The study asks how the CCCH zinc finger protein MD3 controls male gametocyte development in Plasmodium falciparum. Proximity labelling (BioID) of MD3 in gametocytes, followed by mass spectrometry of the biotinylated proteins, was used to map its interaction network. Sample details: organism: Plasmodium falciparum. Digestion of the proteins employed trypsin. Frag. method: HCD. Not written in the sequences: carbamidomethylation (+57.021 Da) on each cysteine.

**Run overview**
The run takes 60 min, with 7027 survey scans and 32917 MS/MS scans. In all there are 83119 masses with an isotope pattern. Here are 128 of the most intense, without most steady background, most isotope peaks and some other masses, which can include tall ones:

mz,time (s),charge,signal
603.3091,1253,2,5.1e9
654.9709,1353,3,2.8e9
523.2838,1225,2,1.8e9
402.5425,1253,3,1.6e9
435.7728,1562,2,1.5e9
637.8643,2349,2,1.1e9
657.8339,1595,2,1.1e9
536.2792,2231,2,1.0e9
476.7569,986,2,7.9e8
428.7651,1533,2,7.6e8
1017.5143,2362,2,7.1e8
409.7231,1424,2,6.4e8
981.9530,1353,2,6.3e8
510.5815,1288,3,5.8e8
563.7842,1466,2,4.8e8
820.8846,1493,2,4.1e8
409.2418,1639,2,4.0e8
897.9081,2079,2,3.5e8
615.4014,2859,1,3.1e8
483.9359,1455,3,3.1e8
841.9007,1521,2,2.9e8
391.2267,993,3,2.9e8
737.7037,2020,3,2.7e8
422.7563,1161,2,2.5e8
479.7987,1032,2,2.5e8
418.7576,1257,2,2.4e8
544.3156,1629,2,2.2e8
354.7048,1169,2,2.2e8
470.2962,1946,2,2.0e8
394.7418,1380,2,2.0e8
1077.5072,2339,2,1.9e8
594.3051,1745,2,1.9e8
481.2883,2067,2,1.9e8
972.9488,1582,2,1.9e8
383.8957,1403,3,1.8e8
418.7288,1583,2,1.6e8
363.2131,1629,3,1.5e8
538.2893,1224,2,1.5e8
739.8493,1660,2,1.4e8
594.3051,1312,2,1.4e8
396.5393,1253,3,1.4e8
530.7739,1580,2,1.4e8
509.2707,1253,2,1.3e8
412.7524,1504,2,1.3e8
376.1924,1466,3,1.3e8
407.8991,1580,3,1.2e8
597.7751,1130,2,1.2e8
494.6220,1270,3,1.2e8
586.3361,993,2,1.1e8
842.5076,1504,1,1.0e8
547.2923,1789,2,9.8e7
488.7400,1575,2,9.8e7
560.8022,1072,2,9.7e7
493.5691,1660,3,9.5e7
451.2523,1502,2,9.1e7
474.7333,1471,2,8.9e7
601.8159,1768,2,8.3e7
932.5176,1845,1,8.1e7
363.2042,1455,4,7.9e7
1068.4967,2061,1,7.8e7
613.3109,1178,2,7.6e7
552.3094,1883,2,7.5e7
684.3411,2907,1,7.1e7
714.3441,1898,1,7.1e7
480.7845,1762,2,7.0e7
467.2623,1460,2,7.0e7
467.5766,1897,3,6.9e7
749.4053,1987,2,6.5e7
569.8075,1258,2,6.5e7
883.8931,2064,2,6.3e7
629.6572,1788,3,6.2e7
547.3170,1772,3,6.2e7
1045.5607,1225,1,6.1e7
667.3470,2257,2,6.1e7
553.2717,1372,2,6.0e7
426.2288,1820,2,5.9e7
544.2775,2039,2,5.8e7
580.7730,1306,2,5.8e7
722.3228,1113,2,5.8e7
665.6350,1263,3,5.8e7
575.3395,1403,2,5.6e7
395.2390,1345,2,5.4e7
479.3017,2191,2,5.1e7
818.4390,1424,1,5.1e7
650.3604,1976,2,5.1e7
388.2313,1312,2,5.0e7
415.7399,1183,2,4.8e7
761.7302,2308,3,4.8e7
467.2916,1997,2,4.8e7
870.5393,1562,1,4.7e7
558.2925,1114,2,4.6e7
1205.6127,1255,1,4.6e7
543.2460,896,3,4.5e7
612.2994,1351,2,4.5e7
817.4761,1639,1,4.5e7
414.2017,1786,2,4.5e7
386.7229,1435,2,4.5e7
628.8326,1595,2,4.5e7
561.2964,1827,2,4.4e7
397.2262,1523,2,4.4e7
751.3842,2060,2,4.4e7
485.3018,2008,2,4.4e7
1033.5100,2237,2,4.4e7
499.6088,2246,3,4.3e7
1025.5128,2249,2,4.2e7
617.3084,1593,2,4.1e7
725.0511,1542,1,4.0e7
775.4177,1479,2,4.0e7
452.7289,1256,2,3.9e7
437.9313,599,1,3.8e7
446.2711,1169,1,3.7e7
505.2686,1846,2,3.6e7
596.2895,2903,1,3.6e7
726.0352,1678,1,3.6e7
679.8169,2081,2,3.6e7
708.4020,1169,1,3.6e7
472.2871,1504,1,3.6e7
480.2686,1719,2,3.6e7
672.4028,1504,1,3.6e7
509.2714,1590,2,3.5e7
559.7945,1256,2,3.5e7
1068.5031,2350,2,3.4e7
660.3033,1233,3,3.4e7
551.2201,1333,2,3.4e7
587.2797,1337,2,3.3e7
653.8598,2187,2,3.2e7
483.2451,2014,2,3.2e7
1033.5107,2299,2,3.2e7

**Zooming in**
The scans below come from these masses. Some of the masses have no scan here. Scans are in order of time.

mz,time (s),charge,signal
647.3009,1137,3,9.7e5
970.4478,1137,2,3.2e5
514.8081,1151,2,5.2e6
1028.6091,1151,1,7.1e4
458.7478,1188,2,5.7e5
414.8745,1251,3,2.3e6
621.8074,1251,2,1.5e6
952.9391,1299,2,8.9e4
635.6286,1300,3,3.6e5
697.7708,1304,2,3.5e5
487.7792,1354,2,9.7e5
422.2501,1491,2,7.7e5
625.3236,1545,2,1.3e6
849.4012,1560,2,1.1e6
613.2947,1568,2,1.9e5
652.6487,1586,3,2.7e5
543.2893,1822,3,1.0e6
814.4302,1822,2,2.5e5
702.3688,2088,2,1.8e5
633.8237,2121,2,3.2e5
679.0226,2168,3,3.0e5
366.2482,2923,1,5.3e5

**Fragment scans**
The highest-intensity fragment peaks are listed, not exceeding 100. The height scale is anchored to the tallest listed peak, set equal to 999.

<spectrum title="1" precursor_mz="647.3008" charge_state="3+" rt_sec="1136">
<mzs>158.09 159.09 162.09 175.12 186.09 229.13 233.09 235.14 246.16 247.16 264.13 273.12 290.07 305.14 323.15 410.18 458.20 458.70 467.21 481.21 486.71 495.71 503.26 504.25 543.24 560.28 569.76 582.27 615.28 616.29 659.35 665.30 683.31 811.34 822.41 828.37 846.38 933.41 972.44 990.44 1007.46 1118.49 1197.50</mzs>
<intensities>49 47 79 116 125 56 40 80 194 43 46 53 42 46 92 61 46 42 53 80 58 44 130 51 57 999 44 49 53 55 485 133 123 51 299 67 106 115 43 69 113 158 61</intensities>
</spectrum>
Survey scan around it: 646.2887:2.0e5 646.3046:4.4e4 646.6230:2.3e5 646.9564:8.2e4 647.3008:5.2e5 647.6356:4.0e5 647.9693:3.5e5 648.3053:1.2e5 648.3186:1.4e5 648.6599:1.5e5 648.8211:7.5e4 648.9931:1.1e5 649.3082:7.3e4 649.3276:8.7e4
Peptide call: IESNKCSNGGACAPYRR
Estimated probability: 90%
Identified fragments: y1-NH3+ (158.09); y1+ (175.12); internal-GGA (186.09); b7++ (410.18); b8-H2O++ (458.20); b8-NH3++ (458.70); b8++ (467.21); b9-H2O++ (486.71); b9++ (495.71); y9++ (504.25); y6+ (822.41); b8+ (933.41); b9+ (990.44); y9+ (1007.46); b11+ (1118.49)

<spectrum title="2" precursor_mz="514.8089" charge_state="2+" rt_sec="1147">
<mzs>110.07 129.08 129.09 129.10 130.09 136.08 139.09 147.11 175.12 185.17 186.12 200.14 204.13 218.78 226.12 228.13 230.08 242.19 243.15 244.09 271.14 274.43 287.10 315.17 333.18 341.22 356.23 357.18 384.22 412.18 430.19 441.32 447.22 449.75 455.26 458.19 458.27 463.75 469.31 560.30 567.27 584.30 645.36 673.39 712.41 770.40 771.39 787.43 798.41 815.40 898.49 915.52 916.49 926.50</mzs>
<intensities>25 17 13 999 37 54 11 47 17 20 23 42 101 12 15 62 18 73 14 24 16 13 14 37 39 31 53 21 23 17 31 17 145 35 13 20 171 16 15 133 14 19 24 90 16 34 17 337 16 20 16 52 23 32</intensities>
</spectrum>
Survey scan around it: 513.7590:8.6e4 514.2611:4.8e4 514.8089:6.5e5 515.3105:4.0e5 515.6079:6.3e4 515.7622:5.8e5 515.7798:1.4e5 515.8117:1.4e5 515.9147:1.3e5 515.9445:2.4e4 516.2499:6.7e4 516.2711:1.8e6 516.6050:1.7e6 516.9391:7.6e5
Peptide call: IKNIINEGK
Estimated probability: 99%
Identified fragments: y1-H2O+ (129.10); y1-NH3+ (130.09); y1+ (147.11); y2-H2O+ (186.12); internal-NI-CO (200.14); y2+ (204.13); internal-NI (228.13); b2+ (242.19); internal-KN (243.15); internal-NE (244.09); y3-H2O+ (315.17); y3+ (333.18); internal-NII (341.22); b3+ (356.23); internal-INE (357.18); y4-NH3+ (430.19); y4+ (447.22); y8-NH3++ (449.75); internal-NIIN (455.26); y8++ (458.27); b4+ (469.31); y5+ (560.30); y6+ (673.39); y7-NH3+ (770.40); y7+ (787.43); y8-NH3+ (898.49); y8+ (915.52)

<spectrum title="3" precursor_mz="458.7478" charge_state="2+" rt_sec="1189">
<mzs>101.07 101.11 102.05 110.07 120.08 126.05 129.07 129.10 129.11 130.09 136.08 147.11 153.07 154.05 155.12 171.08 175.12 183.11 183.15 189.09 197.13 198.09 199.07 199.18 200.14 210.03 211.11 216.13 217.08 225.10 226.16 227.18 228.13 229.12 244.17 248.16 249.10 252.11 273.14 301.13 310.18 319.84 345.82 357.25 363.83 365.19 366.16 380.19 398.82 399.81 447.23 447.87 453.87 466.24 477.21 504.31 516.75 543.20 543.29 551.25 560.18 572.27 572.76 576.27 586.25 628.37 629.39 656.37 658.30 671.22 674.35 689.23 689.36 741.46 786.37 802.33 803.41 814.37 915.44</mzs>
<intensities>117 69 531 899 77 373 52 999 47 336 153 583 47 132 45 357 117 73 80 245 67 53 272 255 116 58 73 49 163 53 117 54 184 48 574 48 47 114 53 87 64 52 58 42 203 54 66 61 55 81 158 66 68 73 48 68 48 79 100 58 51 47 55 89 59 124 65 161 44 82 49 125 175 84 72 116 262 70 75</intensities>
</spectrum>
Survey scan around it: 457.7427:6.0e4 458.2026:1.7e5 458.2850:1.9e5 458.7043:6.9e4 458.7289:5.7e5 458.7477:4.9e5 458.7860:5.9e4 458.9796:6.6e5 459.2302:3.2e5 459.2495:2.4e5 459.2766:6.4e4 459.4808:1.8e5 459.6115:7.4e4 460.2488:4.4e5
Peptide call: INLEHYK
Estimated probability: 99%
Identified fragments: imm. K (101.11); imm. E (102.05); imm. H (110.07); y1-H2O+ (129.10); y1-NH3+ (130.09); imm. Y (136.08); y1+ (147.11); a2+ (200.14); b2-NH3+ (211.11); b2+ (228.13); y2+ (310.18); internal-LEH (380.19); y3+ (447.23); y4+ (576.27); y5+ (689.36); y6-NH3+ (786.37); y6+ (803.41)

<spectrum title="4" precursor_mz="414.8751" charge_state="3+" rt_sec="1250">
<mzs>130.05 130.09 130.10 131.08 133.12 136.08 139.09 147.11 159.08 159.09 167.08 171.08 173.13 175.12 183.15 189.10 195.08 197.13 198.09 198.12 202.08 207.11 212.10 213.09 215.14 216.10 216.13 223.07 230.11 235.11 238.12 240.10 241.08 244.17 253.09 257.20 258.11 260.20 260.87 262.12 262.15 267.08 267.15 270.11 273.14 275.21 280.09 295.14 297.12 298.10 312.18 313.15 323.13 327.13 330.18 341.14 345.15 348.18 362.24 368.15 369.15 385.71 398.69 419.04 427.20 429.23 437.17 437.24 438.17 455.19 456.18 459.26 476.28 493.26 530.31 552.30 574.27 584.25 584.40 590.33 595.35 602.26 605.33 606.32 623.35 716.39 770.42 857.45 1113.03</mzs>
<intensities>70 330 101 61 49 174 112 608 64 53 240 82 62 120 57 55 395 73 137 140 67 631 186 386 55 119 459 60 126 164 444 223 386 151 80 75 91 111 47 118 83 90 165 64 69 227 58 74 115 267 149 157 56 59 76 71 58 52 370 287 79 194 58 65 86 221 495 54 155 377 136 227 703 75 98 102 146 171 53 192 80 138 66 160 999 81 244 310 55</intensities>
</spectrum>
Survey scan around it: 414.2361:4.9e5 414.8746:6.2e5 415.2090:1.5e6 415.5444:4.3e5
Peptide call: QEGASFFNSKK
Estimated probability: 99%
Identified fragments: y1-NH3+ (130.09); internal-AS-CO (131.08); y1+ (147.11); internal-AS (159.08); internal-GAS-H2O (198.09); internal-SK-H2O (198.12); internal-NS (202.08); internal-SF-CO (207.11); internal-GAS (216.10); internal-SK (216.13); a2+ (230.11); internal-SF (235.11); b2-H2O+ (240.10); b2-NH3+ (241.08); y2-H2O+ (257.20); b2+ (258.11); internal-FN (262.12); internal-FF-CO (267.15); y2+ (275.21); internal-FF (295.14); b3-H2O+ (297.12); b3-NH3+ (298.10); y5++ (312.18); internal-NSK (330.18); y3+ (362.24); b4-H2O+ (368.15); b4-NH3+ (369.15); y6++ (385.71); y7++ (429.23); b5-H2O+ (455.19); y4-NH3+ (459.26); y4+ (476.28); y9++ (493.26); b6-H2O+ (602.26); y5-H2O+ (605.33); y5-NH3+ (606.32); y5+ (623.35); y6+ (770.42); y7+ (857.45)

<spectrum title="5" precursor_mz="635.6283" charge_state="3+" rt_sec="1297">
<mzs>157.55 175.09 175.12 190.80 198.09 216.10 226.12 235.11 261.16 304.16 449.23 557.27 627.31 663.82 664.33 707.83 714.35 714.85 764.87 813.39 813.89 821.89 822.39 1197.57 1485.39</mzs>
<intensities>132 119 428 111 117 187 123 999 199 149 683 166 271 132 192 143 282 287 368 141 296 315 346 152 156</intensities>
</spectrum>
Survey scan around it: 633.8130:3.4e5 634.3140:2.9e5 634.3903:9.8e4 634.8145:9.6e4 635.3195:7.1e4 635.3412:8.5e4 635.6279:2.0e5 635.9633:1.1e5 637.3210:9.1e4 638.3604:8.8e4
Peptide call: DFNTTNVTDNRPPEER
Estimated probability: 99%
Identified fragments: y1+ (175.12); internal-NT-H2O (198.09); internal-NT (216.10); a2+ (235.11); y2+ (304.16); y7++ (449.23); y9++ (557.27); y5+ (627.31); y11++ (663.82); y11++ M+1 (664.33); y12++ (714.35); y12++ M+1 (714.85); y13++ (764.87); y14-NH3++ (813.39); y14++ (821.89); y14++ M+1 (822.39)

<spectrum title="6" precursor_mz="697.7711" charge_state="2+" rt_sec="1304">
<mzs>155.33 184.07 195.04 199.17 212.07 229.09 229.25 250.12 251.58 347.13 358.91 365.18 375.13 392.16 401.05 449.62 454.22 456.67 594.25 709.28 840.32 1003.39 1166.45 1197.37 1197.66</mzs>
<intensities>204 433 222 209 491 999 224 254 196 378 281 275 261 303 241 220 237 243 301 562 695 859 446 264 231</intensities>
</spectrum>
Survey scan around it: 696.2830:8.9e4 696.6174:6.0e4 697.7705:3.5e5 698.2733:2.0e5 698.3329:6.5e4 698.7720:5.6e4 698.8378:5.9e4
Peptide call: NNYYMDDNMSK
Estimated probability: 99%
Identified fragments: b2-NH3+ (212.07); b2+ (229.09); y3+ (365.18); b3-NH3+ (375.13); b3+ (392.16); y5+ (594.25); y6+ (709.28); y7+ (840.32); y8+ (1003.39); y9+ (1166.45)

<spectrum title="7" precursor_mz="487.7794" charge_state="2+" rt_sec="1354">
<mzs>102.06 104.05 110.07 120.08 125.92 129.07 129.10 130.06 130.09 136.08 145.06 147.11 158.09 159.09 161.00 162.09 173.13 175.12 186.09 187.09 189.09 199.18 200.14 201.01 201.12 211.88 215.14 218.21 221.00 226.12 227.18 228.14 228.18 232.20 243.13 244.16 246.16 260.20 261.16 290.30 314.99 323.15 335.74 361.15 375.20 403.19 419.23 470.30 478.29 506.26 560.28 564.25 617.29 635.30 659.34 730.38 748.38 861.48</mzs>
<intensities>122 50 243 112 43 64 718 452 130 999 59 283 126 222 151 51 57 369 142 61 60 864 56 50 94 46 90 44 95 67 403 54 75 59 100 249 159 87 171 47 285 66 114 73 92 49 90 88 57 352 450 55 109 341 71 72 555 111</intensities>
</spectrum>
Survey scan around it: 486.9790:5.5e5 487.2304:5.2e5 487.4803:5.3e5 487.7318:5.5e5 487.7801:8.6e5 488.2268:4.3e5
Peptide call: LLIESGTNK
Estimated probability: 98%
Identified fragments: imm. E (102.06); y1-H2O+ (129.10); y1-NH3+ (130.09); y1+ (147.11); a2+ (199.18); b2+ (227.18); y2+ (261.16); y4+ (419.23); y5+ (506.26); y6-H2O+ (617.29); y6+ (635.30); y7-H2O+ (730.38); y7+ (748.38)

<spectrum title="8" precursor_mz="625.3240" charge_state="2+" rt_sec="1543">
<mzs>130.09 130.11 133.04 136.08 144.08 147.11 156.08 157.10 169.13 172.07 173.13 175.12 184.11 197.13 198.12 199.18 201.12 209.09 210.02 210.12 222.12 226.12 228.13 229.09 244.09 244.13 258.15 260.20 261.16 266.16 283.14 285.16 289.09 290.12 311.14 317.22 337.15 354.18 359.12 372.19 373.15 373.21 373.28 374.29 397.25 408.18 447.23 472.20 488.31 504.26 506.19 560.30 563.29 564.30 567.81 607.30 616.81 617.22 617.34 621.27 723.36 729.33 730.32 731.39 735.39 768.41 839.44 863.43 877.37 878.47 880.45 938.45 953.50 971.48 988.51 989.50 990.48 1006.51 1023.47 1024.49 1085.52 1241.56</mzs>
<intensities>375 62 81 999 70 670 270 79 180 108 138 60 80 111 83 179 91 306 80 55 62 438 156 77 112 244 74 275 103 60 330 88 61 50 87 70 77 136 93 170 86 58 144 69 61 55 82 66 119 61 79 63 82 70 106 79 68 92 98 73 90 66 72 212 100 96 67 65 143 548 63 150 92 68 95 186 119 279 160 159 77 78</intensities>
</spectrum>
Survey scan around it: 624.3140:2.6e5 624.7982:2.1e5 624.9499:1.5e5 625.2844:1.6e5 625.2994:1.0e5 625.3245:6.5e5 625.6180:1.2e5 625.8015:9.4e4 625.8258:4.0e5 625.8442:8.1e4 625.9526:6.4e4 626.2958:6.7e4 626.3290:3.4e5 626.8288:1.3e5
Peptide call: DKQFNEDILK
Estimated probability: 99%
Identified fragments: y1-NH3+ (130.09); y1+ (147.11); b2-H2O+ (226.12); b2+ (244.13); y2+ (260.20); b3-H2O+ (354.18); internal-NED (359.12); b3+ (372.19); y3+ (373.28); internal-NEDI (472.20); y4+ (488.31); internal-FNED (506.19); y9++ (567.81); p-NH3++ (616.81); y6+ (731.39); b7+ (877.37); y7+ (878.47); y8-H2O+ (988.51); y8-NH3+ (989.50); y8+ (1006.51); b9-H2O+ (1085.52)

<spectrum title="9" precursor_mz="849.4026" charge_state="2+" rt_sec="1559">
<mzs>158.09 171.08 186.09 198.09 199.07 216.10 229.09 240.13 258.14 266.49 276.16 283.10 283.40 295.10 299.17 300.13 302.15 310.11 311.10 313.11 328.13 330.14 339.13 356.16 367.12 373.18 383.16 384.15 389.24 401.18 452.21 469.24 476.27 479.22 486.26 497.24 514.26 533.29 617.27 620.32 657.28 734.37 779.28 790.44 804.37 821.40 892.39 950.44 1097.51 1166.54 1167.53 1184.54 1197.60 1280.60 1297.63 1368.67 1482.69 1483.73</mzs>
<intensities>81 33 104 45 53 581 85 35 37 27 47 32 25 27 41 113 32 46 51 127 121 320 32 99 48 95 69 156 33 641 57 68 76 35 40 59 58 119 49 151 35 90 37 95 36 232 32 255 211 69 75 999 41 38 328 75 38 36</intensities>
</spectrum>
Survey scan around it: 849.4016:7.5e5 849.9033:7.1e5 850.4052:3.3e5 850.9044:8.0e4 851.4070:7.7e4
Peptide call: TNNAISFESNSGSLEK
Estimated probability: 99%
Identified fragments: internal-NA-CO (158.09); internal-NA (186.09); b2-H2O+ (198.09); b2-NH3+ (199.07); b2+ (216.10); internal-NN (229.09); y2-H2O+ (258.14); y2+ (276.16); internal-NAI (299.17); internal-NNA (300.13); a3+ (302.15); b3-NH3+ (313.11); b3+ (330.14); a4+ (373.18); b4-H2O+ (383.16); b4-NH3+ (384.15); y3+ (389.24); b4+ (401.18); y4+ (476.27); b5-NH3+ (497.24); b5+ (514.26); y5+ (533.29); y6+ (620.32); y7+ (734.37); y8-NH3+ (804.37); y8+ (821.40); y9+ (950.44); y10+ (1097.51); y11-H2O+ (1166.54); y11-NH3+ (1167.53); y11+ (1184.54); y12-NH3+ (1280.60); y12+ (1297.63); y13+ (1368.67); y14+ (1482.69)

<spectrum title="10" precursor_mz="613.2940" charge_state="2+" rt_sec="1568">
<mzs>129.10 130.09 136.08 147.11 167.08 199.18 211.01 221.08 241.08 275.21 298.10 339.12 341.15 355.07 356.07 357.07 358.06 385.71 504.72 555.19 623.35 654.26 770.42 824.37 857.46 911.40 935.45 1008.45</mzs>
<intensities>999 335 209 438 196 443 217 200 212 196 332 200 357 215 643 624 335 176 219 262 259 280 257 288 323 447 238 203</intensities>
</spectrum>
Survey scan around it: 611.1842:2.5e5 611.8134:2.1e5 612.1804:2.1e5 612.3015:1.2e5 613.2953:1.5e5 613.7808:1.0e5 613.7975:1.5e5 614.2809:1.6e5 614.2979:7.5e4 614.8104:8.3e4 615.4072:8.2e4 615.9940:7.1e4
Compared with scan 4, the neutral mass is about 17.03 Da lighter. Shared peaks include scan 4's y1+, y2+, y5+, y6+, y6++ and y7+. Moved by the same mass: scan 4's b2+ to 241.08.
Peptide call: (pyro)-QEGASFFNSKK
Estimated probability: 99%
Identified fragments: y1-H2O+ (129.10); y1-NH3+ (130.09); y1+ (147.11); b2+ (241.08); y2+ (275.21); b3+ (298.10); y6++ (385.71); y5+ (623.35); y6+ (770.42); y7+ (857.46)

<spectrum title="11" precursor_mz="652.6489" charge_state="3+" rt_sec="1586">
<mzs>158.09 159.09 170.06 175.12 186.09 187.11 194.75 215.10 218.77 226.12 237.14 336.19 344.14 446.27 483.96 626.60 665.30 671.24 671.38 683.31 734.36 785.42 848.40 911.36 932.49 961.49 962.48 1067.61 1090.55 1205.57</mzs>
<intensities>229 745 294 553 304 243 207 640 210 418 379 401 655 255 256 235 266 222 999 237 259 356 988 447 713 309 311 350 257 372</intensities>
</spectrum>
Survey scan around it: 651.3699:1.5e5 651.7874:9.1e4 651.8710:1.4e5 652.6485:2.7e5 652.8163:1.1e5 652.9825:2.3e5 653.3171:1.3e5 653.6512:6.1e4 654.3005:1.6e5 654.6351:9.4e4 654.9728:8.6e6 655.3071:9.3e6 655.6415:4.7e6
Peptide call: TSHNNNNEIFNPQLSAR
Estimated probability: 90%
Identified fragments: y1-NH3+ (158.09); y1+ (175.12); y6++ (336.19); y4+ (446.27); y6+ (671.38); y7+ (785.42); b8+ (911.36); y8+ (932.49)

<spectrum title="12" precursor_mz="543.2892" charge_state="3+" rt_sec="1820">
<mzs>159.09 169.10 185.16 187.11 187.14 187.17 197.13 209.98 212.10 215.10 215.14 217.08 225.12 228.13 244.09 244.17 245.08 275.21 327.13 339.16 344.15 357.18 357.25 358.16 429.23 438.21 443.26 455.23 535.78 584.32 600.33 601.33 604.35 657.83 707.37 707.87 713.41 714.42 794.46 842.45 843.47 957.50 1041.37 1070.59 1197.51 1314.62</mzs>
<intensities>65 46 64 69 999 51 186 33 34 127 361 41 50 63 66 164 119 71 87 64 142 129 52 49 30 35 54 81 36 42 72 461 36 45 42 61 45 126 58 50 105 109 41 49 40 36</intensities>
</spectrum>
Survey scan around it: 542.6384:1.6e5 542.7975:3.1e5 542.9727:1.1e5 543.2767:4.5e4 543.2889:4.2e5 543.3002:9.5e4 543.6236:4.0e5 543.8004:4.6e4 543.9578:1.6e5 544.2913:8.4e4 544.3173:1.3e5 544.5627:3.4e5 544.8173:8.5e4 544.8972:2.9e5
Peptide call: TIVDELNELPNDKK
Estimated probability: 99%
Identified fragments: y3-NH3++ (187.11); a2+ (187.14); b2-H2O+ (197.13); internal-PN (212.10); internal-VD (215.10); b2+ (215.14); internal-DE-CO (217.08); internal-LN (228.13); internal-NE (244.09); internal-DE (245.08); y2+ (275.21); internal-PND (327.13); internal-ELN-H2O (339.16); internal-VDE (344.15); internal-ELN (357.18); internal-DEL (358.16); b4+ (429.23); internal-PNDK (455.23); y5+ (601.33); y11++ (657.83); y12++ (707.37); y6+ (714.42); y7+ (843.47); y8+ (957.50); y9+ (1070.59)

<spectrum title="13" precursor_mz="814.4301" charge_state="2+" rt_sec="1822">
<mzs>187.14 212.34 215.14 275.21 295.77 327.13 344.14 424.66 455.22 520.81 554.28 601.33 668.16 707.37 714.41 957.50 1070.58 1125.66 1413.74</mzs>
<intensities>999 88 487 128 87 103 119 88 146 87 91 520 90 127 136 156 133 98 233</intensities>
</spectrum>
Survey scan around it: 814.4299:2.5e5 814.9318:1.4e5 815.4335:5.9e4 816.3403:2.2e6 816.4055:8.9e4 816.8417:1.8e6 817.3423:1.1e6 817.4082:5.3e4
The same neutral mass as scan 12, at another charge and at about the same time. Shared peaks include that scan's b2+, y2+, y5+, y6+, y8+, y9+ and y12++.
Peptide call: TIVDELNELPNDKK
Estimated probability: 90%
Identified fragments: a2+ (187.14); b2+ (215.14); y2+ (275.21); internal-PND (327.13); internal-VDE (344.14); y5+ (601.33); y12++ (707.37); y6+ (714.41); y8+ (957.50); y9+ (1070.58); y12+ (1413.74)

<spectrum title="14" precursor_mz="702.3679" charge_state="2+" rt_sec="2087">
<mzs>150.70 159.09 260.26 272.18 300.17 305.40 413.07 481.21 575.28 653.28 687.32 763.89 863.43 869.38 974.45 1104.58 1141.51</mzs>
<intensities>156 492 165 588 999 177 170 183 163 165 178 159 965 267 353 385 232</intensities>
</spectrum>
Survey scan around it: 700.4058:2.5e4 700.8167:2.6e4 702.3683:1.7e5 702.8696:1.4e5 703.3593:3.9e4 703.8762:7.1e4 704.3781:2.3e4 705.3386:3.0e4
Peptide call: IWIQPLDNYNK
Estimated probability: 90%
Identified fragments: imm. W (159.09); a2+ (272.18); b2+ (300.17); y5+ (653.28); y7+ (863.43); y8-NH3+ (974.45); y9+ (1104.58)

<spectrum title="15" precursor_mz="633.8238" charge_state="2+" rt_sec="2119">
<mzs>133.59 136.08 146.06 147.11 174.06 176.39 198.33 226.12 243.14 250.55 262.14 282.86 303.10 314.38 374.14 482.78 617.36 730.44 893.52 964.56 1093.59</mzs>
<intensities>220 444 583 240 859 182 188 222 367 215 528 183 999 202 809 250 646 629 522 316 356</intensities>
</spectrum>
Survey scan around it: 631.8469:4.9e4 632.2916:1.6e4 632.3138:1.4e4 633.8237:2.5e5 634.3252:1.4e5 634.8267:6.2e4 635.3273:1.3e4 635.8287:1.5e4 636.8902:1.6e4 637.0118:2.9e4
Peptide call: (ac)-MEAYLNKIDK
Estimated probability: 99%
Identified fragments: imm. Y (136.08); a1+ (146.06); y1+ (147.11); b1+ (174.06); internal-NK (243.14); y2+ (262.14); b2+ (303.10); b3+ (374.14); y8++ (482.78); y5+ (617.36); y6+ (730.44); y7+ (893.52); y9+ (1093.59)

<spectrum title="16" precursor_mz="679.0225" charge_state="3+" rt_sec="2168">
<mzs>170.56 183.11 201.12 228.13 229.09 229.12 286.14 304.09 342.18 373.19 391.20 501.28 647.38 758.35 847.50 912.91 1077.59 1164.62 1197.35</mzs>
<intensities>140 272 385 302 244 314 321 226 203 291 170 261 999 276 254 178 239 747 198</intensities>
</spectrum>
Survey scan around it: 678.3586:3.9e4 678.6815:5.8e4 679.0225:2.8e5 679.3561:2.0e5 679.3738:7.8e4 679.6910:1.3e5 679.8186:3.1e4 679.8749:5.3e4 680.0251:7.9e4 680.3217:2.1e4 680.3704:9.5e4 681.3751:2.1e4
Peptide call: IDGMLNNISTESLPFQKK
Estimated probability: 90%
Identified fragments: a2+ (201.12); internal-LN (228.13); internal-NN (229.09); b2+ (229.12); b3+ (286.14); internal-DGM (304.09); internal-LNN (342.18); internal-PFQ (373.19); internal-PFQK (501.28); y5+ (647.38); b7+ (758.35); y7+ (847.50); y9+ (1077.59); y10+ (1164.62)

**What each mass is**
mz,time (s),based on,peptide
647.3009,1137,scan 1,IESNKCSNGGACAPYRR
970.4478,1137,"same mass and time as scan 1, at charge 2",IESNKCSNGGACAPYRR
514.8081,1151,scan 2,IKNIINEGK
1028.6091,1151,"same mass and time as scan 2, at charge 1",IKNIINEGK
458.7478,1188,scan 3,INLEHYK
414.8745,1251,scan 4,QEGASFFNSKK
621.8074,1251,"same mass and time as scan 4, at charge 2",QEGASFFNSKK
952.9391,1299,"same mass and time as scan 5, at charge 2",DFNTTNVTDNRPPEER
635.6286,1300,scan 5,DFNTTNVTDNRPPEER
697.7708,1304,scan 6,NNYYMDDNMSK
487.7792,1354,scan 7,LLIESGTNK
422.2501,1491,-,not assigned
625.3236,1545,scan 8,DKQFNEDILK
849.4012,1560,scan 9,TNNAISFESNSGSLEK
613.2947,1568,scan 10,(pyro)-QEGASFFNSKK
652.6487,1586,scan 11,TSHNNNNEIFNPQLSAR
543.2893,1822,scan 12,TIVDELNELPNDKK
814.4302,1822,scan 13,TIVDELNELPNDKK
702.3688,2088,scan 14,IWIQPLDNYNK
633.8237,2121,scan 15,(ac)-MEAYLNKIDK
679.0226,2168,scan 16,IDGMLNNISTESLPFQKK
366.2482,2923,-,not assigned